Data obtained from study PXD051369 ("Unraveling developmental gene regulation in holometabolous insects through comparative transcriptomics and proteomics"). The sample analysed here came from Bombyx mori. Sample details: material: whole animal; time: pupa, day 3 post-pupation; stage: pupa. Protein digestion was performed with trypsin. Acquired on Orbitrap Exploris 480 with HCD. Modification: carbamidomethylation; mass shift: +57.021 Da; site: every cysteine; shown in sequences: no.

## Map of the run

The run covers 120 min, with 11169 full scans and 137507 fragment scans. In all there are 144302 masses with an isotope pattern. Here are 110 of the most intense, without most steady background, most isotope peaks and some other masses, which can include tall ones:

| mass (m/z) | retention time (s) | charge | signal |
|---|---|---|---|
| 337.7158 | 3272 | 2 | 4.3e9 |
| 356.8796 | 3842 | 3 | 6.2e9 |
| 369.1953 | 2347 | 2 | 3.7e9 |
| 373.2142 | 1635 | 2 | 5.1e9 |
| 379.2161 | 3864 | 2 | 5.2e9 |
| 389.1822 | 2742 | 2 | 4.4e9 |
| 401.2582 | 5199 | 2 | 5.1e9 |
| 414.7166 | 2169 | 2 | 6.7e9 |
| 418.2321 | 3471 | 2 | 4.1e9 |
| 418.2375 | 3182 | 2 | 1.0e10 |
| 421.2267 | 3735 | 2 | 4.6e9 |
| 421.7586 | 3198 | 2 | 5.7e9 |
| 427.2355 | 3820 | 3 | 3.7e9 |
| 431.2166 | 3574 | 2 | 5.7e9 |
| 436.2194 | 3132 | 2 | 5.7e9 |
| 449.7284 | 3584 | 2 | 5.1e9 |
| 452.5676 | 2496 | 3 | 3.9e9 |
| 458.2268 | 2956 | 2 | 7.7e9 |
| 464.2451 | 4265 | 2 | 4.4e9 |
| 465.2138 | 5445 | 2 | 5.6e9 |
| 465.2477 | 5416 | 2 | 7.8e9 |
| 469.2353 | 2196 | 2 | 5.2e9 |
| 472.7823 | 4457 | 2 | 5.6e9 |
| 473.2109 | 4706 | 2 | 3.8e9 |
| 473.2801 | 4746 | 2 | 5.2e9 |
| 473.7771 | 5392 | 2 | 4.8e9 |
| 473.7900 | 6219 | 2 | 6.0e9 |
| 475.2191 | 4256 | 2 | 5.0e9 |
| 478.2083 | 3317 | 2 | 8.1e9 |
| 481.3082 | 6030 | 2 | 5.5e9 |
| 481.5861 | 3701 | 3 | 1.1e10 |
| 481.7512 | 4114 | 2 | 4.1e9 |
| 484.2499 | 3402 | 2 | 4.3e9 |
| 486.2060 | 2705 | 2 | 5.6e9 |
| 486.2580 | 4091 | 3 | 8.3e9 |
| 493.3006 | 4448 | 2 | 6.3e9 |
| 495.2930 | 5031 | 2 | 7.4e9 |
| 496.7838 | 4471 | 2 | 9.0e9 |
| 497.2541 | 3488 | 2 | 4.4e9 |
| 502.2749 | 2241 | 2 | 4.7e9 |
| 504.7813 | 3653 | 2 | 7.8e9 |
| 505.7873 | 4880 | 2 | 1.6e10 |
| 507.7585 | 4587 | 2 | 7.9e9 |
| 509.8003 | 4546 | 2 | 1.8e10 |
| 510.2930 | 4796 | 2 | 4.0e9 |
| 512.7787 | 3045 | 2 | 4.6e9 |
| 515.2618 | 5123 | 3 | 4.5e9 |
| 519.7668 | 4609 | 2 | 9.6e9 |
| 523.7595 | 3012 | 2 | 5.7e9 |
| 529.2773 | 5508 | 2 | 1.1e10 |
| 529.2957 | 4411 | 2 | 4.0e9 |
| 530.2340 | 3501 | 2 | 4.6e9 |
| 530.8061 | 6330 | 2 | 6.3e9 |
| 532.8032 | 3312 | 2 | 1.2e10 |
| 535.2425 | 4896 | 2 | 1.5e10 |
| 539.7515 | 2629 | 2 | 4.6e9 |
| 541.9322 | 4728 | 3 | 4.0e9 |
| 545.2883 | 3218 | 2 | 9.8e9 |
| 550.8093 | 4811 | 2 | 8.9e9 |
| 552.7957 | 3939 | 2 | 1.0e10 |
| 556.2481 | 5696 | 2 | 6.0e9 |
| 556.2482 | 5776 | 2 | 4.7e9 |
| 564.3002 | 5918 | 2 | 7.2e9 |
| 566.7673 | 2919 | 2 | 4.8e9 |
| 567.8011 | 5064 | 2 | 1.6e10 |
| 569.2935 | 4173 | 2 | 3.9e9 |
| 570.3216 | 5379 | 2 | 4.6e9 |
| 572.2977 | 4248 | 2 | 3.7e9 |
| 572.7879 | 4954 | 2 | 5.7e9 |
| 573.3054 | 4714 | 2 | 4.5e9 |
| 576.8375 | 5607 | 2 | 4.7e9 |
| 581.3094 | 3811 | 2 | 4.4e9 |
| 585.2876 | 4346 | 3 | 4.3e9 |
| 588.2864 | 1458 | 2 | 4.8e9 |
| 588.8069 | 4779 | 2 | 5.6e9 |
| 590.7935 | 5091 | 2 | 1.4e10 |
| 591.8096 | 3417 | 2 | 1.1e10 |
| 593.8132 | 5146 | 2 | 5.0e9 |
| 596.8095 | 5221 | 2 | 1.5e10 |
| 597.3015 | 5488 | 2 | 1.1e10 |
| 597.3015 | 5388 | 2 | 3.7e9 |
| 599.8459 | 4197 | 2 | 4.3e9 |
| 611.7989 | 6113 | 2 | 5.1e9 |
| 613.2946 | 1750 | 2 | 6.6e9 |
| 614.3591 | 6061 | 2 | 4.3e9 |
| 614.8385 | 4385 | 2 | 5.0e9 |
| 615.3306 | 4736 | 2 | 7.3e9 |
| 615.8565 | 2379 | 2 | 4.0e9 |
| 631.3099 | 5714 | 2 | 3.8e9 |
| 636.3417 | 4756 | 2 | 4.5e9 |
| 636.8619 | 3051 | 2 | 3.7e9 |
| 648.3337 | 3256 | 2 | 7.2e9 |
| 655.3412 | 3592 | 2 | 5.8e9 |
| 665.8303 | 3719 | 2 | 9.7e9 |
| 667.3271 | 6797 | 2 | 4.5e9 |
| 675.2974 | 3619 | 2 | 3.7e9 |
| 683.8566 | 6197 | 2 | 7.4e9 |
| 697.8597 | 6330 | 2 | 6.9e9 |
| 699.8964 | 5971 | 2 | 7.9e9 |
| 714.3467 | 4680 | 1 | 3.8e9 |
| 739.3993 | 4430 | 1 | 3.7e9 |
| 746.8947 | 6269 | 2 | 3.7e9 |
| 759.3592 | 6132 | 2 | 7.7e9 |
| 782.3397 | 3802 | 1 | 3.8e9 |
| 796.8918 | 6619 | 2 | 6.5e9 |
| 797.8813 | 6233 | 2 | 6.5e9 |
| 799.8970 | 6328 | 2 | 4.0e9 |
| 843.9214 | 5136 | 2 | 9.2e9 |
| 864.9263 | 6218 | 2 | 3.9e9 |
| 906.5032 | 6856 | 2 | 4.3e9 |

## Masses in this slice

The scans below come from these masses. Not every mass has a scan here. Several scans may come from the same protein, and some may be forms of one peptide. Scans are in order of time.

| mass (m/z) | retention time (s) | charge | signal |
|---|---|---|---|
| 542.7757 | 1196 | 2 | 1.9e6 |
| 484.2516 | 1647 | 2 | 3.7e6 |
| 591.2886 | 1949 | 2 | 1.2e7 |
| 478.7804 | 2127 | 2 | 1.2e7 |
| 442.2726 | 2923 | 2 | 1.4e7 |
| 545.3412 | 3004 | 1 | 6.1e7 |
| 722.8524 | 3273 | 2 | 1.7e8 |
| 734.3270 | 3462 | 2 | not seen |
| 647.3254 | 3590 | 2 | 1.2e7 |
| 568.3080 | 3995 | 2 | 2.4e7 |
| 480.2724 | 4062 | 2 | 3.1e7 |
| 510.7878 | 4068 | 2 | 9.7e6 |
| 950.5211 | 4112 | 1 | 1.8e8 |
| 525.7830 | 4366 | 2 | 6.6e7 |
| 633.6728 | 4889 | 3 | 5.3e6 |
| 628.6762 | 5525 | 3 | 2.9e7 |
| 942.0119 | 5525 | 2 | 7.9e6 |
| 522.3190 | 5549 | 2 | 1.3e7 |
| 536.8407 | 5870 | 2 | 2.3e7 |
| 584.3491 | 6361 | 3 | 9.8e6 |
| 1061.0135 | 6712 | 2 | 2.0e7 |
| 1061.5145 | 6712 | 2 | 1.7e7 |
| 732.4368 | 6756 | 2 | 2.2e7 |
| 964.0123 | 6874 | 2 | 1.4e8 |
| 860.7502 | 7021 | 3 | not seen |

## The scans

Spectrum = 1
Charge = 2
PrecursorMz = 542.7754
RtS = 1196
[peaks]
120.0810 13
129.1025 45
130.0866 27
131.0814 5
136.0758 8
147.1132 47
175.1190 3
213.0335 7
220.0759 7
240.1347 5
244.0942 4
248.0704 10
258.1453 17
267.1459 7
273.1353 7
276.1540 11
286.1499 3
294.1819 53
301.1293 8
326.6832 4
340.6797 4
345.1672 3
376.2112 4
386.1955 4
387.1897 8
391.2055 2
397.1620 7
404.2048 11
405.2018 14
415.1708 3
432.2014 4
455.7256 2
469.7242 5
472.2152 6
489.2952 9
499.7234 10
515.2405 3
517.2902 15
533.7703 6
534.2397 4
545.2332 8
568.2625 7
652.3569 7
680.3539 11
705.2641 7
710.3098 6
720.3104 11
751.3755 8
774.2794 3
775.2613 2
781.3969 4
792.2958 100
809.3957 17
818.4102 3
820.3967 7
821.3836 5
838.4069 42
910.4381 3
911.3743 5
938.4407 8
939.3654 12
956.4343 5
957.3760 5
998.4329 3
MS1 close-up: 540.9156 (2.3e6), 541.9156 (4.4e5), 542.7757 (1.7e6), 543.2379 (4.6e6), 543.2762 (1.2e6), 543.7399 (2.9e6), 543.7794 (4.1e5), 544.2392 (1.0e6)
Plausible peptides:
1) KYKMEEEK (0.50)
2) anything else (0.50)
From: Regulatory protein zeste (A0A8R2G763), if the peptide is right
Fragment assignments: 129.1025 y1-H2O; 130.0866 y1-NH3; 136.0758 Imm-Y; 147.1132 y1; 258.1453 y2-H2O; 267.1459 b4-H2O++; 276.1540 y2; 340.6797 b5++; 387.1897 y3-H2O; 405.2018 y3; 469.7242 b7++; 533.7703 precursor-H2O++; 534.2397 y4; 652.3569 a5; 680.3539 b5; 781.3969 a6; 809.3957 b6; 910.4381 a7; 938.4407 b7; 956.4343 y7

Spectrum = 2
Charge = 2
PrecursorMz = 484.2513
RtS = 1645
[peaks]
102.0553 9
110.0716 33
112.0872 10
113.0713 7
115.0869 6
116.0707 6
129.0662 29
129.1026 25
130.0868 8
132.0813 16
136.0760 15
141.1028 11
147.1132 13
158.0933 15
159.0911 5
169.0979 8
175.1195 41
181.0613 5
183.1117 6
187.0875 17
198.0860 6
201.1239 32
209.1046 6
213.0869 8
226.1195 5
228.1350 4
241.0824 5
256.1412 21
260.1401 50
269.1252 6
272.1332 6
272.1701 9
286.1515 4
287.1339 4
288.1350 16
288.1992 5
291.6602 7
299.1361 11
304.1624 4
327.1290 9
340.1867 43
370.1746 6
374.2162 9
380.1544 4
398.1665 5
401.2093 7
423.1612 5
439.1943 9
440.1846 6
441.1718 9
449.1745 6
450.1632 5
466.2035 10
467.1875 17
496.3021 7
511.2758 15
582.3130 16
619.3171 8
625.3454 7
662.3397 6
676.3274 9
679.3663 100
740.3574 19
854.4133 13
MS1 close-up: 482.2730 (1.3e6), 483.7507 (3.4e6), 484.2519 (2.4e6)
Plausible peptides:
1) LNDEAHIR (0.95)
From: Protein unc-45 homolog B (A0A8R2AMH2)
Fragment assignments: 102.0553 Imm-E; 110.0716 Imm-H; 112.0872 Imm-R-NH3; 158.0933 y1-NH3; 175.1195 y1; 228.1350 b2; 288.1992 y2; 496.3021 y4; 625.3454 y5; 740.3574 y6; 854.4133 y7
Apparently also in the isolation window: TWPAHAQR (2+), giving 288.1350 b2; 374.2162 y3; 511.2758 y4; 582.3130 y5; 679.3663 y6

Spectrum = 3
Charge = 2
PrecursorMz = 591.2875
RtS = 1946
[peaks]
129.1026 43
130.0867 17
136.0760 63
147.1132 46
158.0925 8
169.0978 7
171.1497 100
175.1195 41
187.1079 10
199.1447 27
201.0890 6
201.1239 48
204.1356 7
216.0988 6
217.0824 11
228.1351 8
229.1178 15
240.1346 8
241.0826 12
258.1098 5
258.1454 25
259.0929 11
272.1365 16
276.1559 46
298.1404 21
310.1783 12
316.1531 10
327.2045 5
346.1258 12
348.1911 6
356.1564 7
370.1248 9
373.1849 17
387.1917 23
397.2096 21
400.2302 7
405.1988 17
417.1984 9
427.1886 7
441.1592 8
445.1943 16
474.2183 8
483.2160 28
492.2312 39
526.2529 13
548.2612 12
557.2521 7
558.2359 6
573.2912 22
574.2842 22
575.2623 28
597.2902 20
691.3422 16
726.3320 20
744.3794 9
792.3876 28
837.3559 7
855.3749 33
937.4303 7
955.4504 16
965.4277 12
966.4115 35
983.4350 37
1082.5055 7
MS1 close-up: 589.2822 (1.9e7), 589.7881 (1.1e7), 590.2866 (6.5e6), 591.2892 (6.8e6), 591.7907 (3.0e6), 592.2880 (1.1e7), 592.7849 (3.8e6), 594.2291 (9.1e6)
Plausible peptides:
1) VVQEEAESYK (0.99)
From: Protein unc-45 homolog B (A0A8R2AMH2)
Fragment assignments: 129.1026 y1-H2O; 130.0867 y1-NH3; 136.0760 Imm-Y; 147.1132 y1; 171.1497 a2; 199.1447 b2; 201.0890 int(EA); 217.0824 int(ES); 228.1351 int(VQ); 241.0826 int(EE-H2O); 258.1098 int(QE); 259.0929 int(EE); 310.1783 y2; 327.2045 b3; 397.2096 y3; 483.2160 y8-H2O++; 526.2529 y4; 597.2902 y5; 726.3320 y6; 855.3749 y7; 965.4277 y8-H2O; 966.4115 y8-NH3; 983.4350 y8; 1082.5055 y9

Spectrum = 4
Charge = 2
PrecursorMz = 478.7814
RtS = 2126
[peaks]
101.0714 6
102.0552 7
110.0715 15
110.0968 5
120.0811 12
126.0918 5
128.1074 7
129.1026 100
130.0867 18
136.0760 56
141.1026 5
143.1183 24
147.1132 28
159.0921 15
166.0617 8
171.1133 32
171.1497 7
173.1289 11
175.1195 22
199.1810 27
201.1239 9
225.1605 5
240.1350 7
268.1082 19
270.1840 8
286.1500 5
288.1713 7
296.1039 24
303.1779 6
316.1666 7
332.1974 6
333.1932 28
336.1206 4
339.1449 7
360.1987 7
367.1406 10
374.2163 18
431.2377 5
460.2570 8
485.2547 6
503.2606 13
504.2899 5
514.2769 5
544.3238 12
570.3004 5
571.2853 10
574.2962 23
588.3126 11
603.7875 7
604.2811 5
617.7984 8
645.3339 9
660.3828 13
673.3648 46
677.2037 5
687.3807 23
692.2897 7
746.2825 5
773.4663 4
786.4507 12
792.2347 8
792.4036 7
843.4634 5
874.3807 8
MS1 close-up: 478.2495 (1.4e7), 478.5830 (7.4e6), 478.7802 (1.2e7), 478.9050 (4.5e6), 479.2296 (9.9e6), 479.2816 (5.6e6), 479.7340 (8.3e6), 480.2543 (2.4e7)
Plausible peptides:
1) GLVVQQGGAK (0.99)
From: Protein unc-45 homolog B (A0A8R2AMH2)
Fragment assignments: 101.0714 Imm-Q; 129.1026 y1-H2O; 130.0867 y1-NH3; 143.1183 a2; 147.1132 y1; 171.1133 b2; 201.1239 y2-NH3; 270.1840 b3; 286.1500 y6-NH3++; 332.1974 y4; 460.2570 y5; 571.2853 y6-NH3; 588.3126 y6; 687.3807 y7; 786.4507 y8

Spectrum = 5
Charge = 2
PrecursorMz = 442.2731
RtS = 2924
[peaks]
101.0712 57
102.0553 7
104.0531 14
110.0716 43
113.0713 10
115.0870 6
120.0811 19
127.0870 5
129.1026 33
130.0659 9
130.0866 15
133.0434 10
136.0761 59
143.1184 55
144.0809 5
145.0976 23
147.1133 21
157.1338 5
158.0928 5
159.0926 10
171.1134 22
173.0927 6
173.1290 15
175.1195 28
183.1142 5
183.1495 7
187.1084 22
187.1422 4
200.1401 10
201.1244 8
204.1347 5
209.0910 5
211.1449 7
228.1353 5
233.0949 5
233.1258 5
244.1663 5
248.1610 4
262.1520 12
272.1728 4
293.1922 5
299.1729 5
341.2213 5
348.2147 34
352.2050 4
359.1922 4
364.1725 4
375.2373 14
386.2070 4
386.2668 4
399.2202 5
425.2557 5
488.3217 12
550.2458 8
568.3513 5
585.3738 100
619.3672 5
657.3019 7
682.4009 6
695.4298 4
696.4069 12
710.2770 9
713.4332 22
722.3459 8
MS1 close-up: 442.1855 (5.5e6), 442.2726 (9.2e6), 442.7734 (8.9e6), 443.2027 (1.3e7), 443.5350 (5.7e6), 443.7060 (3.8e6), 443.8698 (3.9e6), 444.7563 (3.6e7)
Plausible peptides:
1) AVQPILSR (0.99)
From: Protein unc-45 homolog B (A0A8R2AMH2)
Fragment assignments: 101.0712 Imm-Q; 143.1184 a2; 158.0928 y1-NH3; 171.1134 b2; 175.1195 y1; 262.1520 y2; 293.1922 y5++; 299.1729 b3; 348.2147 y6-H2O++; 375.2373 y3; 488.3217 y4; 568.3513 y5-NH3; 585.3738 y5; 696.4069 y6-NH3; 713.4332 y6

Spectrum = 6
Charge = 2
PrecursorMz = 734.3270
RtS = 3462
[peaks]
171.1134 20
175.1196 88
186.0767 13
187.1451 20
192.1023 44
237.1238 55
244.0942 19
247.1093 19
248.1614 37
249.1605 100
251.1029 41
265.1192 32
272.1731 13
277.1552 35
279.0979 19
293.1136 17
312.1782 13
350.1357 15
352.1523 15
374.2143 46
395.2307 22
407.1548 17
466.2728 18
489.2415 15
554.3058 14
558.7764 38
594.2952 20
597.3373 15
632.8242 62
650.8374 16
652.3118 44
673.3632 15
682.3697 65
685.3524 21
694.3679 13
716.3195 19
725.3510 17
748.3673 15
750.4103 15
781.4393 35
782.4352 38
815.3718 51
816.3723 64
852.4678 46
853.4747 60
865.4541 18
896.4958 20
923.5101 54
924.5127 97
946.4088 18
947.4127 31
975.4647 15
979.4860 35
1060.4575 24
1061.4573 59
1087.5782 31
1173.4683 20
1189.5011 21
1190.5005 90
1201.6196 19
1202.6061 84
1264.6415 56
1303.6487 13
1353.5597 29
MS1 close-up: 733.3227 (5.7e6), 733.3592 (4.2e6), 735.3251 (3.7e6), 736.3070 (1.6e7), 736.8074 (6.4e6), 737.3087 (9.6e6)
Plausible peptides:
1) IYENMYYDQAR with an M+2 precursor (0.98)
From: Protein unc-45 homolog B (A0A8R2AMH2)
Fragment assignments: 175.1196 y1; 249.1605 a2; 277.1552 b2; 374.2143 y3; 407.1548 int(YEN); 489.2415 y4; 652.3118 y5; 815.3718 y6; 816.3723 y6 M+1; 946.4088 y7; 947.4127 y7 M+1; 1060.4575 y8; 1061.4573 y8 M+1; 1189.5011 y9; 1190.5005 y9 M+1

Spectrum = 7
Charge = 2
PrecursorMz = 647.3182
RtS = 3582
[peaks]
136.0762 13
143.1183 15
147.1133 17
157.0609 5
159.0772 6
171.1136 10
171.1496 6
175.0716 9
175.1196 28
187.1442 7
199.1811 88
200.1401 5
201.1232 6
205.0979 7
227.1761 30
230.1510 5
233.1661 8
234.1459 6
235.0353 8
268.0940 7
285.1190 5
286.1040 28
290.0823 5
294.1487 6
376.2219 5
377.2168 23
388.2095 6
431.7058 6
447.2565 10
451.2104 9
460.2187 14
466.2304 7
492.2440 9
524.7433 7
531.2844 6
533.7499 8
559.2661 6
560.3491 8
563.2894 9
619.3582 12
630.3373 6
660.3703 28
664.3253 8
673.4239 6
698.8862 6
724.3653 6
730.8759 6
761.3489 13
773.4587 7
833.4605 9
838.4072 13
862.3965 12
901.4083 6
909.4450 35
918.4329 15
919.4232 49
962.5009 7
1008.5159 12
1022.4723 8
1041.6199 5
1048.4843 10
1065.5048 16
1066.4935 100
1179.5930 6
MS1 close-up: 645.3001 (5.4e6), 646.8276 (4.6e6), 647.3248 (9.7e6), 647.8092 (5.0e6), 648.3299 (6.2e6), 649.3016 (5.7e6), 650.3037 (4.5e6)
Plausible peptides:
1) VACECLIAAASK with an M+1 precursor (0.90)
From: Protein unc-45 homolog B (A0A8R2AMH2)
Fragment assignments: 143.1183 a2; 147.1133 y1; 171.1136 b2; 234.1459 y2; 376.2219 y4; 447.2565 y5; 560.3491 y6; 673.4239 y7; 833.4605 y8; 962.5009 y9

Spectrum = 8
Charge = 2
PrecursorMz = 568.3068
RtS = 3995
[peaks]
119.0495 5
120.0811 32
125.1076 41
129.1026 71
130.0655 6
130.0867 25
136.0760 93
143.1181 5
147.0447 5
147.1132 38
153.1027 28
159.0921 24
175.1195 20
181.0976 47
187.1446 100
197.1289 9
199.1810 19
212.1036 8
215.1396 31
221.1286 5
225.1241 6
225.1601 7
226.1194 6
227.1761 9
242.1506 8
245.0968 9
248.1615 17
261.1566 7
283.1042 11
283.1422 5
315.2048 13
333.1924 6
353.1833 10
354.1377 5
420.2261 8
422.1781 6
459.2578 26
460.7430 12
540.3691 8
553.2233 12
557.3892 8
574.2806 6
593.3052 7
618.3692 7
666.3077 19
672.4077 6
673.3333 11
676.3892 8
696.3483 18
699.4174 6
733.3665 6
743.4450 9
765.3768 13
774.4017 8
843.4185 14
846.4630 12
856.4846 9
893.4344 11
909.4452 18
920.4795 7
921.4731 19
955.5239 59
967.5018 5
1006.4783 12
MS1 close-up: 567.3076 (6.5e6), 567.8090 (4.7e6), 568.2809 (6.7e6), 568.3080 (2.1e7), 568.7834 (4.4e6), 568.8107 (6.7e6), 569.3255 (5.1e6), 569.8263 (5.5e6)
Plausible peptides:
1) TIFTVDPTNK (0.99)
From: Protein unc-45 homolog B (A0A8R2AMH2)
Fragment assignments: 120.0811 Imm-F; 129.1026 y1-H2O; 130.0867 y1-NH3; 147.1132 y1; 187.1446 a2; 197.1289 b2-H2O; 215.1396 b2; 261.1566 y2; 459.2578 y4; 574.2806 y5; 774.4017 b7; 921.4731 y8
Apparently also in the isolation window: EIQVLMSCR (2+), giving 175.1195 y1; 553.2233 y4; 666.3077 y5; 765.3768 y6; 893.4344 y7

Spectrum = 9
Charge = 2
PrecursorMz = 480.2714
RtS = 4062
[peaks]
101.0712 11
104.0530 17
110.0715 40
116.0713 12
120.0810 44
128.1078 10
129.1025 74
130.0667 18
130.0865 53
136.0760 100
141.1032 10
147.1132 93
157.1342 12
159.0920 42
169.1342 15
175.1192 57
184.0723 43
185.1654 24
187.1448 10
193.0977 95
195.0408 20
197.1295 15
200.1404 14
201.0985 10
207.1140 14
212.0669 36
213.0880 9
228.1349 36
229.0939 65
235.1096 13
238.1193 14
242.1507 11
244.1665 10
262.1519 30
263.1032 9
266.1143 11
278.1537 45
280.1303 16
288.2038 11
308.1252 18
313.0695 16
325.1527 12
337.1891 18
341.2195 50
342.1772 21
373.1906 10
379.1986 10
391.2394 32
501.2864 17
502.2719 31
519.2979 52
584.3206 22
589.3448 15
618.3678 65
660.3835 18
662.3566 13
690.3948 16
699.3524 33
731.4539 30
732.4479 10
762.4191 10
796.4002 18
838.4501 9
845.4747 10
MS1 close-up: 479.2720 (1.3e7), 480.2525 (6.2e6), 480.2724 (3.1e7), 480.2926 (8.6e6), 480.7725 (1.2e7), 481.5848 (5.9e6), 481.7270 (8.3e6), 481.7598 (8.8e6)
Plausible peptides:
1) NNLVQLMK (0.99)
From: dipeptidase E (101745104, A0A8R2AK30)
Fragment assignments: 101.0712 Imm-Q; 104.0530 Imm-M; 129.1025 y1-H2O; 130.0865 y1-NH3; 147.1132 y1; 201.0985 a2; 212.0669 b2-NH3; 229.0939 b2; 278.1537 y2; 325.1527 b3-NH3; 341.2195 int(LVQ); 342.1772 b3; 373.1906 int(QLM); 391.2394 y3; 501.2864 y4-H2O; 502.2719 y4-NH3; 519.2979 y4; 618.3678 y5; 731.4539 y6; 796.4002 b7-NH3

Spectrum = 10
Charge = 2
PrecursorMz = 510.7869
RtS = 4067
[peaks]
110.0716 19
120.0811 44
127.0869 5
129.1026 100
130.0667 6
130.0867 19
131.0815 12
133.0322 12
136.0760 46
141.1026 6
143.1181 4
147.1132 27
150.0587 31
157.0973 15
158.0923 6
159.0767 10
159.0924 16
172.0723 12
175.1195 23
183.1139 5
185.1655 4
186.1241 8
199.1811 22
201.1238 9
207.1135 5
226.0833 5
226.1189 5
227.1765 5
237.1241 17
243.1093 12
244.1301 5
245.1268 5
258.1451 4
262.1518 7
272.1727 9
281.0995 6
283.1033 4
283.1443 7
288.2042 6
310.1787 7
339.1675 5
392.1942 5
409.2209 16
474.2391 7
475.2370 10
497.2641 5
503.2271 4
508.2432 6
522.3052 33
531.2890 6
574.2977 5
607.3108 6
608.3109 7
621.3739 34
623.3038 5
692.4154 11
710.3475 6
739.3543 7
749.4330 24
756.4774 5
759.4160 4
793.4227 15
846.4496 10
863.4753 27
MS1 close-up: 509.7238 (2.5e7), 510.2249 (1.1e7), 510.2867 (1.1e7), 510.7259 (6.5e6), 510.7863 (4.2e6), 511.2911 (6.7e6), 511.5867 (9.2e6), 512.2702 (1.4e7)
Plausible peptides:
1) GVNGAVLFSR with an M+1 precursor (0.99)
From: dipeptidase E (101745104, A0A8R2AK30)
Fragment assignments: 120.0811 Imm-F; 129.1026 a2; 157.0973 b2; 158.0923 y1-NH3; 172.0723 int(NG); 175.1195 y1; 243.1093 int(NGA); 245.1268 y2-NH3; 262.1518 y2; 392.1942 y3-NH3; 409.2209 y3; 522.3052 y4; 621.3739 y5; 692.4154 y6; 749.4330 y7; 846.4496 y8-NH3; 863.4753 y8

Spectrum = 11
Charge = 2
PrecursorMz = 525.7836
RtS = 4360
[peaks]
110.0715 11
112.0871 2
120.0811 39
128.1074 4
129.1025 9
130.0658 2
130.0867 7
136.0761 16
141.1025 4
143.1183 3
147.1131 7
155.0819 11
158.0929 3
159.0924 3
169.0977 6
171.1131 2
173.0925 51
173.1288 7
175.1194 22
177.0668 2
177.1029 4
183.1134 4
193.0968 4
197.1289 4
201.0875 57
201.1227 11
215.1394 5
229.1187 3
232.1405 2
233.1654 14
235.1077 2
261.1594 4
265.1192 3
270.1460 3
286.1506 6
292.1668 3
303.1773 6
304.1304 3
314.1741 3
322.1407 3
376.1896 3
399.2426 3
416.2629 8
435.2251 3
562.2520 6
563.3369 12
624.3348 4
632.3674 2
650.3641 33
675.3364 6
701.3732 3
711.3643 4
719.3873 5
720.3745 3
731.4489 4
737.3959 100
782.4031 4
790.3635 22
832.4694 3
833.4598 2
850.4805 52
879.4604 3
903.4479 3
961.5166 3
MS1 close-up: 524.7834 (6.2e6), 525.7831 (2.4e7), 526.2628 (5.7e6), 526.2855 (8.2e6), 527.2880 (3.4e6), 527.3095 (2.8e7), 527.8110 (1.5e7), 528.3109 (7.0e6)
Plausible peptides:
1) AEISSFLQR (0.99)
From: dipeptidase E (101745104, A0A8R2AK30)
Fragment assignments: 112.0871 Imm-R-NH3; 120.0811 Imm-F; 158.0929 y1-NH3; 173.0925 a2; 173.1288 int(IS-CO); 175.1194 y1; 183.1134 int(IS-H2O); 201.0875 b2; 201.1227 int(IS); 233.1654 int(FL-CO); 235.1077 int(SF); 261.1594 int(FL); 286.1506 y2-NH3; 303.1773 y2; 304.1304 int(SSF-H2O); 314.1741 b3; 322.1407 int(SSF); 416.2629 y3; 435.2251 int(ISSF); 563.3369 y4; 650.3641 y5; 719.3873 y6-H2O; 720.3745 y6-NH3; 737.3959 y6; 832.4694 y7-H2O; 833.4598 y7-NH3; 850.4805 y7; 961.5166 y8-H2O

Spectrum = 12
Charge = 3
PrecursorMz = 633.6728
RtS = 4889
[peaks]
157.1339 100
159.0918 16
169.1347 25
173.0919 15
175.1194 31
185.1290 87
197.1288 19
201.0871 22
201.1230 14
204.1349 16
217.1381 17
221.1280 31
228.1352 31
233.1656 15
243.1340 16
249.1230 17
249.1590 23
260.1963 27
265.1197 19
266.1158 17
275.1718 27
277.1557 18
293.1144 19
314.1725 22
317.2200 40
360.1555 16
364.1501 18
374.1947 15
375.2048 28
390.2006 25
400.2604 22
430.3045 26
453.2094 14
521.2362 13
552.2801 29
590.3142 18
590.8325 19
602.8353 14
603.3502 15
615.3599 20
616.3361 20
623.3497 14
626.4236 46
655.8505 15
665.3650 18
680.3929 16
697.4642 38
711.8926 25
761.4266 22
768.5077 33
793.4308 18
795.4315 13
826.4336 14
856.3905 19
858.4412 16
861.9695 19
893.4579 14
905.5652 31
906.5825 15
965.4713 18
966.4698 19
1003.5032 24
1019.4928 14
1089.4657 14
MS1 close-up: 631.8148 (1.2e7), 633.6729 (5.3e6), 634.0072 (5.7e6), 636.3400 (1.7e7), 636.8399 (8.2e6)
Plausible peptides:
1) IAEYLEM[Oxidation]QHAAPVLGLK (0.99)
From: dipeptidase E (101745104, A0A8R2AK30)
Fragment assignments: 157.1339 a2; 185.1290 b2; 260.1963 y2; 314.1725 b3; 317.2200 y3; 364.1501 int(AEY); 430.3045 y4; 590.3142 b5; 590.8325 y11++; 626.4236 y6; 697.4642 y7; 711.8926 y13++; 761.4266 y14-CH4SO++; 768.5077 y8; 793.4308 y14++; 893.4579 y16++; 905.5652 y9

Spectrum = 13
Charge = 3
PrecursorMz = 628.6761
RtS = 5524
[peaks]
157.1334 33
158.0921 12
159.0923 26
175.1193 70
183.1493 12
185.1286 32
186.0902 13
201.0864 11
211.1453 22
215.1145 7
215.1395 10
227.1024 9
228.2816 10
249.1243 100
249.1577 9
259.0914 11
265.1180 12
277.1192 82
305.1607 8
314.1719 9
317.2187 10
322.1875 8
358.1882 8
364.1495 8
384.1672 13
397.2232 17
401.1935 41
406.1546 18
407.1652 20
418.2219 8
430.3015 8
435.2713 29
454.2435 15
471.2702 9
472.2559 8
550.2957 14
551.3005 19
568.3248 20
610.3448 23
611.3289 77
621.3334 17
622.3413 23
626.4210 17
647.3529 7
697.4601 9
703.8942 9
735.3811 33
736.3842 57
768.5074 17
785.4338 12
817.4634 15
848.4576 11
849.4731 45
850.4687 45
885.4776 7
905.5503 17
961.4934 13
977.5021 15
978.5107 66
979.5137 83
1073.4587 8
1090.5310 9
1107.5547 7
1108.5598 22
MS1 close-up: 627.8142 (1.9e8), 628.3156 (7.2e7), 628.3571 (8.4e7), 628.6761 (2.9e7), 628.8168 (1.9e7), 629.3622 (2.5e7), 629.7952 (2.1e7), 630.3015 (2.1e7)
Plausible peptides:
1) IAEYLEMQHAAPVLGLK with an M+1 precursor (0.90)
From: dipeptidase E (101745104, A0A8R2AK30)
Fragment assignments: 157.1334 a2; 185.1286 b2; 314.1719 b3; 317.2187 y3; 430.3015 y4; 622.3413 precursor-H2O+++; 626.4210 y6; 647.3529 y12++; 697.4601 y7; 703.8942 y13++; 768.5074 y8; 785.4338 y14++; 885.4776 y16++; 905.5503 y9

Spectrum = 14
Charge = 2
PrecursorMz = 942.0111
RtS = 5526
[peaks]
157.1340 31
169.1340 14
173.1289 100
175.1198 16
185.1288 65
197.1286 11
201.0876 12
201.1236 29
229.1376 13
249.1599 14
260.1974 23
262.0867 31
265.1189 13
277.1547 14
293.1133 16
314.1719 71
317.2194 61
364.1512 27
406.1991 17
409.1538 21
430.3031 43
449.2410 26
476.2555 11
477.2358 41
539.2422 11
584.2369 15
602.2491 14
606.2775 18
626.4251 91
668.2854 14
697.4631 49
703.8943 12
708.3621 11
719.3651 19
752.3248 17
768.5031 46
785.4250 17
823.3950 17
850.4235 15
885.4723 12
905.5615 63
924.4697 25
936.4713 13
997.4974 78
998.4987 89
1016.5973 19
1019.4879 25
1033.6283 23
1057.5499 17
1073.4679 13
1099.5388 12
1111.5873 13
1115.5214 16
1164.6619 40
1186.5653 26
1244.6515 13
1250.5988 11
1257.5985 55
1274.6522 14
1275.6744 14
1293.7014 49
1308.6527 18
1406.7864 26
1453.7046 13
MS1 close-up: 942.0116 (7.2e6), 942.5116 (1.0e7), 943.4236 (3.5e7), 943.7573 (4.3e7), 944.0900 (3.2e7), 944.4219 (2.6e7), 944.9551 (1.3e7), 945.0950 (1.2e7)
Compared with scan 12, this peptide measures about 15.99 Da lighter. Shared peaks include scan 12's b3, y2, y3, y4, y6, y7, y8 and y9. Moved by the same mass, divided by the ion's charge: scan 12's y13++ to 703.8943, y14++ to 785.4250, y16++ to 885.4723.
Plausible peptides:
1) IAEYLEMQHAAPVLGLK (0.99)
From: dipeptidase E (101745104, A0A8R2AK30)
Fragment assignments: 157.1340 a2; 169.1340 int(PV-CO); 185.1288 b2; 197.1286 int(PV); 201.0876 int(AE); 249.1599 int(YL-CO); 260.1974 y2; 265.1189 int(EY-CO); 277.1547 int(YL); 293.1133 int(EY); 314.1719 b3; 317.2194 y3; 364.1512 int(AEY); 406.1991 int(EYL); 430.3031 y4; 449.2410 a4; 477.2358 b4; 626.4251 y6; 697.4631 y7; 703.8943 y13++; 719.3651 b6; 768.5031 y8; 785.4250 y14++; 885.4723 y16++; 905.5615 y9; 1016.5973 y10-NH3; 1115.5214 b9; 1164.6619 y11; 1186.5653 b10; 1257.5985 b11; 1293.7014 y12; 1406.7864 y13

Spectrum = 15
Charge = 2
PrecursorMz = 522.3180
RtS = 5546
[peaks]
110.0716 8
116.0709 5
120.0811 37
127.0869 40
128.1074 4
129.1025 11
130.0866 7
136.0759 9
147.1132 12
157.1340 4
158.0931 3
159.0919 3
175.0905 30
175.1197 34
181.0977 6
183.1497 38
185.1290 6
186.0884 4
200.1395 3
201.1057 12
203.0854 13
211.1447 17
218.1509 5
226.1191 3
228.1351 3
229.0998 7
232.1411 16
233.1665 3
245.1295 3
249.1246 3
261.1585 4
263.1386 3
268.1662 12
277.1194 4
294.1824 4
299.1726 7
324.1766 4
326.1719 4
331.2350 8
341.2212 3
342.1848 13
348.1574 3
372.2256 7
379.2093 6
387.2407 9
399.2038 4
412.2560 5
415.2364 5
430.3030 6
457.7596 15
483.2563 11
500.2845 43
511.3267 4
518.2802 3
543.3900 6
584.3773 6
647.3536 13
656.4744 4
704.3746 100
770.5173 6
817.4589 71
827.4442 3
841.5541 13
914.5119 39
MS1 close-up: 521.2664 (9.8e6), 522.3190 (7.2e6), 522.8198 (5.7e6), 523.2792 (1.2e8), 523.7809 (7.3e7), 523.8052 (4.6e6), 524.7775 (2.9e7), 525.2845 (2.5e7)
Plausible peptides:
1) AMANLLVLAK (0.90)
From: Protein unc-45 homolog B (A0A8R2AMH2)
Fragment assignments: 129.1025 y1-H2O; 130.0866 y1-NH3; 147.1132 y1; 175.0905 a2; 200.1395 y2-H2O; 203.0854 b2; 218.1509 y2; 331.2350 y3; 430.3030 y4; 543.3900 y5; 656.4744 y6; 770.5173 y7; 841.5541 y8
Apparently also in the isolation window: MPLGFPLDR (2+), giving 175.1197 y1; 229.0998 b2; 342.1848 b3; 500.2845 y4; 647.3536 y5; 704.3746 y6; 817.4589 y7; 914.5119 y8

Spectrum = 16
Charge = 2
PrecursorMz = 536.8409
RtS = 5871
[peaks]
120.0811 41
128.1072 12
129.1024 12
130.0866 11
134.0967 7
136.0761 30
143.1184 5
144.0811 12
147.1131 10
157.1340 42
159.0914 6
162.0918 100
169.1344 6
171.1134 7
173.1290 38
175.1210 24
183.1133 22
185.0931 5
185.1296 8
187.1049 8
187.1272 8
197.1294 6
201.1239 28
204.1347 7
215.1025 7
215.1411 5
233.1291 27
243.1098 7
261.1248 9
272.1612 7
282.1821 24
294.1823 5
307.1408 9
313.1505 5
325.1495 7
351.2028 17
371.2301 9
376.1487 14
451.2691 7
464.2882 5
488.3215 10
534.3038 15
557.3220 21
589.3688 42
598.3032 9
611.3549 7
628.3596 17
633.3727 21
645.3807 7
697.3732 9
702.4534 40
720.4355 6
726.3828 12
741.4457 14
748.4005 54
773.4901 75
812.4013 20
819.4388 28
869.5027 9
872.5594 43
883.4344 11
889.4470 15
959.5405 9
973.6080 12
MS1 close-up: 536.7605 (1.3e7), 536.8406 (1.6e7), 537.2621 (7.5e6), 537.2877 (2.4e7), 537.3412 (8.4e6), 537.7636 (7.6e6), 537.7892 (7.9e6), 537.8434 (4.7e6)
Plausible peptides:
1) VTVAITSLLR (0.99)
From: Protein unc-45 homolog B (A0A8R2AMH2)
Fragment assignments: 173.1290 a2; 175.1210 y1; 183.1133 b2-H2O; 201.1239 b2; 272.1612 int(TVA); 282.1821 b3-H2O; 371.2301 b4; 488.3215 y4; 589.3688 y5; 702.4534 y6; 773.4901 y7; 872.5594 y8; 973.6080 y9

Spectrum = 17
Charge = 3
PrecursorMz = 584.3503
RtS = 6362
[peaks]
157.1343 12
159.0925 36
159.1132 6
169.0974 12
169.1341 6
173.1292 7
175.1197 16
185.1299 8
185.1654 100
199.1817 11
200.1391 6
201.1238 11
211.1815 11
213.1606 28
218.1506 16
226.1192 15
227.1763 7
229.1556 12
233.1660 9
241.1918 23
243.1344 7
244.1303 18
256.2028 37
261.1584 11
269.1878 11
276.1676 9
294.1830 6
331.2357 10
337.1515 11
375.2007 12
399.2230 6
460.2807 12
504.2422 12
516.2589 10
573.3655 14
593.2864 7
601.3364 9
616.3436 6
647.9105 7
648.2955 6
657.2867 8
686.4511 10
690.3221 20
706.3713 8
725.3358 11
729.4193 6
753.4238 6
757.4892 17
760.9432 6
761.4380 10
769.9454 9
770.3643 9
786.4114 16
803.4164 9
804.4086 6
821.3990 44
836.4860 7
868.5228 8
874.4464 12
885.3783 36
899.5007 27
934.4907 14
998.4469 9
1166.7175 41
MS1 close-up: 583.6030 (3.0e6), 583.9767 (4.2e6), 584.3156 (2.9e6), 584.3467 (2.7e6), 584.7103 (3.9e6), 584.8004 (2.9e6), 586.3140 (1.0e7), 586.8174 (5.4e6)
Plausible peptides:
1) LVEDKPAIQALIELAK (0.99)
From: Protein unc-45 homolog B (A0A8R2AMH2)
Fragment assignments: 185.1654 a2; 200.1391 y2-H2O; 201.1238 y2-NH3; 213.1606 b2; 218.1506 y2; 331.2357 y3; 460.2807 y4; 573.3655 y5; 647.9105 y12++; 686.4511 y6; 753.4238 b7; 757.4892 y7; 760.9432 y14-H2O++; 761.4380 y14-NH3++; 769.9454 y14++; 868.5228 y8-NH3; 1166.7175 y11

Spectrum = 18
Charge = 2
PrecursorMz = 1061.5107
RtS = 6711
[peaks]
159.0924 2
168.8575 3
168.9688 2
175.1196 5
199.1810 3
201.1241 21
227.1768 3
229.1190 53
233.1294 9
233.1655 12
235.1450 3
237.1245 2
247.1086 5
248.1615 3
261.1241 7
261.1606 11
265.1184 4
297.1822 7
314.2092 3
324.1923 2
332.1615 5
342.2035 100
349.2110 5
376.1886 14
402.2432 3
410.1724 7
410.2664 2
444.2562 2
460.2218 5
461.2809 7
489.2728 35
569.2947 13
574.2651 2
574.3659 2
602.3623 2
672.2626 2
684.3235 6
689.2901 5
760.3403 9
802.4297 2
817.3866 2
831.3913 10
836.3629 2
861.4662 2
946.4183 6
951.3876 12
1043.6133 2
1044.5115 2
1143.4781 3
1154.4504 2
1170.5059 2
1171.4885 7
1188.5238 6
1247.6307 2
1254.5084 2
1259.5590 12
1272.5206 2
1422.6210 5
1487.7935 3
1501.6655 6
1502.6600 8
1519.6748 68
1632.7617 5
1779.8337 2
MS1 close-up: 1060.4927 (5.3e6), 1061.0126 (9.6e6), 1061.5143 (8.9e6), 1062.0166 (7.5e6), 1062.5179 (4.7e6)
Plausible peptides:
1) DLIFIPYAQNDFDGYTTK with an M+1 precursor (0.99)
From: dipeptidase E (101745104, A0A8R2AK30)
Fragment assignments: 199.1810 int(LI-CO); 201.1241 a2; 227.1768 int(LI); 229.1190 b2; 233.1294 int(PY-CO); 233.1655 int(IF-CO); 237.1245 int(YT-CO); 247.1086 int(YT-H2O); 248.1615 y2; 261.1241 int(PY); 261.1606 int(IF); 265.1184 int(YT); 314.2092 a3; 324.1923 b3-H2O; 332.1615 int(PYA); 342.2035 b3; 349.2110 y3; 460.2218 int(PYAQ); 461.2809 a4; 489.2728 b4; 569.2947 y5; 574.2651 int(PYAQN); 574.3659 a5; 602.3623 b5; 684.3235 y6; 689.2901 int(PYAQND); 760.3403 y13++; 831.3913 y7; 946.4183 y8; 1170.5059 y10-H2O; 1171.4885 y10-NH3; 1188.5238 y10; 1259.5590 y11; 1422.6210 y12; 1501.6655 y13-H2O; 1502.6600 y13-NH3; 1519.6748 y13; 1632.7617 y14; 1779.8337 y15

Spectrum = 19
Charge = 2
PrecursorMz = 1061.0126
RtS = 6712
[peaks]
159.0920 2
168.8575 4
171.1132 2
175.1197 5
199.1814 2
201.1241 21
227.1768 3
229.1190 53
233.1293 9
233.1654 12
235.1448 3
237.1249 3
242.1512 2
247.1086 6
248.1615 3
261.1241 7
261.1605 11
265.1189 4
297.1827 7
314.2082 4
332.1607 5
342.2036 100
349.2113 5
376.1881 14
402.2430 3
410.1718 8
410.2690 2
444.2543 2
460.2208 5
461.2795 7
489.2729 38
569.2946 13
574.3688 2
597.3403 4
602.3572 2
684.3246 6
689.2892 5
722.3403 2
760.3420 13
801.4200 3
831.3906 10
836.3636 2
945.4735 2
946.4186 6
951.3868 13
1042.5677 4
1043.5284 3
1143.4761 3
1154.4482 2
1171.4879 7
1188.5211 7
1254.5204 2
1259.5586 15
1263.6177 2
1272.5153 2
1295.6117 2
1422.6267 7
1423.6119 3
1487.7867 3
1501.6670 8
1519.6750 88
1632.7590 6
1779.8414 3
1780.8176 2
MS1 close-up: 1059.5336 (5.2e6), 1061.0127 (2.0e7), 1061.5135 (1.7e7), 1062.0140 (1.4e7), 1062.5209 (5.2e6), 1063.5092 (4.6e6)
Plausible peptides:
1) DLIFIPYAQNDFDGYTTK (0.99)
From: dipeptidase E (101745104, A0A8R2AK30)
Fragment assignments: 199.1814 int(LI-CO); 201.1241 a2; 227.1768 int(LI); 229.1190 b2; 233.1293 int(PY-CO); 233.1654 int(IF-CO); 237.1249 int(YT-CO); 247.1086 int(YT-H2O); 248.1615 y2; 261.1241 int(PY); 261.1605 int(IF); 265.1189 int(YT); 314.2082 a3; 332.1607 int(PYA); 342.2036 b3; 349.2113 y3; 460.2208 int(PYAQ); 461.2795 a4; 489.2729 b4; 569.2946 y5; 602.3572 b5; 684.3246 y6; 689.2892 int(PYAQND); 760.3420 y13++; 831.3906 y7; 946.4186 y8; 1171.4879 y10-NH3; 1188.5211 y10; 1259.5586 y11; 1422.6267 y12; 1501.6670 y13-H2O; 1519.6750 y13; 1632.7590 y14; 1779.8414 y15

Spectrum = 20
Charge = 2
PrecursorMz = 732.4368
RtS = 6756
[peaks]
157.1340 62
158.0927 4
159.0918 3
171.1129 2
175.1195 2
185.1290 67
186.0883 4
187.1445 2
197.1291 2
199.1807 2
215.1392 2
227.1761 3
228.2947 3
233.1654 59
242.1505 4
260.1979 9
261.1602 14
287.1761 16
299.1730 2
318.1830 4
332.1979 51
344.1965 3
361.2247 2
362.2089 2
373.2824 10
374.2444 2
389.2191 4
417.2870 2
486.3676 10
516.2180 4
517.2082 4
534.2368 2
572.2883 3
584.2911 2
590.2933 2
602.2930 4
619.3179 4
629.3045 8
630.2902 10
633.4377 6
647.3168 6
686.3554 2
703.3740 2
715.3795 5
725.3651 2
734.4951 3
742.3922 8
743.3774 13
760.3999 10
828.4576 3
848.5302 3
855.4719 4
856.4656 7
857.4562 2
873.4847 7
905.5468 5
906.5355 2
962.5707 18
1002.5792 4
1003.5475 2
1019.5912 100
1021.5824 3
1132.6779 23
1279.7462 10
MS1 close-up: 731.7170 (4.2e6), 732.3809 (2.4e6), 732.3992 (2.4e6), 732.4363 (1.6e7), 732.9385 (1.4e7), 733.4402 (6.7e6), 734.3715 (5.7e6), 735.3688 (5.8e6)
Plausible peptides:
1) AIFIGGGNTFLLLK (0.99)
From: dipeptidase E (101745104, A0A8R2AK30)
Fragment assignments: 157.1340 a2; 171.1129 int(IG); 185.1290 b2; 199.1807 int(LL-CO); 227.1761 int(LL); 233.1654 int(IF-CO); 260.1979 y2; 261.1602 int(IF); 318.1830 int(FIG); 332.1979 b3; 344.1965 int(TFL-H2O); 362.2089 int(TFL); 373.2824 y3; 374.2444 int(IFI); 486.3676 y4; 633.4377 y5; 848.5302 y7; 905.5468 y8; 962.5707 y9; 1019.5912 y10; 1132.6779 y11; 1279.7462 y12

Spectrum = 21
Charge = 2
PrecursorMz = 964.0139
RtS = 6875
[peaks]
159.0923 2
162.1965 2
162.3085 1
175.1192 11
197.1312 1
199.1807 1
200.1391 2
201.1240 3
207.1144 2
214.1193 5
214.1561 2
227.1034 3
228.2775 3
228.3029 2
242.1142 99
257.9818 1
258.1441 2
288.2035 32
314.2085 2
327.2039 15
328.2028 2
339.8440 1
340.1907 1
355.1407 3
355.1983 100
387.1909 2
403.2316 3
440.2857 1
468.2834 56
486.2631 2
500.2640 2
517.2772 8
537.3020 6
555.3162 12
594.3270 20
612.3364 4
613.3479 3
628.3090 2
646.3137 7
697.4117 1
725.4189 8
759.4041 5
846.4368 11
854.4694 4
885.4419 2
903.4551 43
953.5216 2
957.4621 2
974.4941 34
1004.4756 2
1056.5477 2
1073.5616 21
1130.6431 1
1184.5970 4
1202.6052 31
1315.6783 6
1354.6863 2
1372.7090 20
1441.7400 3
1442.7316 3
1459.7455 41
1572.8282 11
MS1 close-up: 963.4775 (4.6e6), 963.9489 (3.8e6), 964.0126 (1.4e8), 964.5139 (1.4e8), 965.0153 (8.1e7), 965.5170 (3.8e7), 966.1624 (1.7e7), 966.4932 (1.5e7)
Plausible peptides:
1) [Acetyl]-AQIISGIEVAGSIENDLR (0.99)
From: C-1-tetrahydrofolate synthase, cytoplasmic (A0A1S6PVE1)
Fragment assignments: 175.1192 y1; 201.1240 int(IS); 214.1193 a2; 242.1142 b2; 258.1441 int(ISG); 288.2035 y2; 314.2085 int(IIS); 327.2039 a3; 355.1983 b3; 387.1909 int(SGIE); 403.2316 y3; 440.2857 a4; 468.2834 b4; 517.2772 y4; 537.3020 b5-H2O; 555.3162 b5; 594.3270 b6-H2O; 612.3364 b6; 628.3090 y5-H2O; 646.3137 y5; 725.4189 b7; 759.4041 y6; 846.4368 y7; 854.4694 b8; 885.4419 y8-H2O; 903.4551 y8; 957.4621 y9-NH3; 974.4941 y9; 1073.5616 y10; 1184.5970 y11-H2O; 1202.6052 y11; 1315.6783 y12; 1372.7090 y13; 1441.7400 y14-H2O; 1442.7316 y14-H2O M+1; 1459.7455 y14; 1572.8282 y15

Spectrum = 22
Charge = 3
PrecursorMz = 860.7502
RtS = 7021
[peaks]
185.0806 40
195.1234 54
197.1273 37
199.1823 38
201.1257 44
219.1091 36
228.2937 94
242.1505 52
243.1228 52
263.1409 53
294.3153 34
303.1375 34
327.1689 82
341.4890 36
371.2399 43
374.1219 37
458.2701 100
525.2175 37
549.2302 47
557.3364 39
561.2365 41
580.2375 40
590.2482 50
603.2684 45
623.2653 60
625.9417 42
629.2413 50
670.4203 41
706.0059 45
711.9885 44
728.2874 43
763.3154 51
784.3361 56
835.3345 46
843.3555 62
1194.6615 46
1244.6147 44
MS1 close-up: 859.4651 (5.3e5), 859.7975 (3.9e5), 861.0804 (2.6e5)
Plausible peptides: none found

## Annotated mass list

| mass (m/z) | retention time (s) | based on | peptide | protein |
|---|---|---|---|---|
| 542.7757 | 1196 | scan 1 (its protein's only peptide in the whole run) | KYKMEEEK (uncertain) | Regulatory protein zeste (A0A8R2G763), if the peptide is right (rests on one peptide) |
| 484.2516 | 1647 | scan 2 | LNDEAHIR | Protein unc-45 homolog B (A0A8R2AMH2) |
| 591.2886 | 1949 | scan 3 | VVQEEAESYK | Protein unc-45 homolog B (A0A8R2AMH2) |
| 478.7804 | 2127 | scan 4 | GLVVQQGGAK | Protein unc-45 homolog B (A0A8R2AMH2) |
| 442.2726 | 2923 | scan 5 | AVQPILSR | Protein unc-45 homolog B (A0A8R2AMH2) |
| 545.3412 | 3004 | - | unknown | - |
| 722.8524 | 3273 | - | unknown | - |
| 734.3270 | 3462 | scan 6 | IYENMYYDQAR with an M+2 precursor | Protein unc-45 homolog B (A0A8R2AMH2) |
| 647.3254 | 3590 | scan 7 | VACECLIAAASK with an M+1 precursor | Protein unc-45 homolog B (A0A8R2AMH2) |
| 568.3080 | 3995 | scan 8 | TIFTVDPTNK | Protein unc-45 homolog B (A0A8R2AMH2) |
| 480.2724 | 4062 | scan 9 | NNLVQLMK | dipeptidase E (A0A8R2AK30) |
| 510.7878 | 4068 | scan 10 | GVNGAVLFSR with an M+1 precursor | dipeptidase E (A0A8R2AK30) |
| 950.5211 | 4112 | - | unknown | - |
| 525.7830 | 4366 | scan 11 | AEISSFLQR | dipeptidase E (A0A8R2AK30) |
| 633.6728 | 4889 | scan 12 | IAEYLEM[Oxidation]QHAAPVLGLK | dipeptidase E (A0A8R2AK30) |
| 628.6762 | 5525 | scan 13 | IAEYLEMQHAAPVLGLK with an M+1 precursor | dipeptidase E (A0A8R2AK30) |
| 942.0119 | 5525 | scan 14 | IAEYLEMQHAAPVLGLK | dipeptidase E (A0A8R2AK30) |
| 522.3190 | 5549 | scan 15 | AMANLLVLAK | Protein unc-45 homolog B (A0A8R2AMH2) |
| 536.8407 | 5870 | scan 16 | VTVAITSLLR | Protein unc-45 homolog B (A0A8R2AMH2) |
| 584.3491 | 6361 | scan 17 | LVEDKPAIQALIELAK | Protein unc-45 homolog B (A0A8R2AMH2) |
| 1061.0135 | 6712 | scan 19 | DLIFIPYAQNDFDGYTTK | dipeptidase E (A0A8R2AK30) |
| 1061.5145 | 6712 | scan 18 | DLIFIPYAQNDFDGYTTK with an M+1 precursor | dipeptidase E (A0A8R2AK30) |
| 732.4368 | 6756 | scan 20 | AIFIGGGNTFLLLK | dipeptidase E (A0A8R2AK30) |
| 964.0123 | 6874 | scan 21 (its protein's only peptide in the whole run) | [Acetyl]-AQIISGIEVAGSIENDLR | C-1-tetrahydrofolate synthase, cytoplasmic (A0A1S6PVE1) (rests on one peptide) |
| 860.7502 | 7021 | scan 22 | unknown | - |

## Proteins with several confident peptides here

- Scans 2, 3, 4, 5, 6, 7, 8, 15, 16 and 17: 10 peptides of Protein unc-45 homolog B (A0A8R2AMH2). These scans cover residues 2-11, 104-121, 160-169, 363-373, 399-408, 441-452, 548-563, 662-671 and 893-900 of its 923 residues.
- Scans 9, 10, 11, 12, 13, 14, 18, 19 and 20: 6 peptides of dipeptidase E (101745104, A0A8R2AK30). These scans cover residues 26-34, 39-56, 86-99, 104-111, 181-197 and 213-222 of its 242 residues.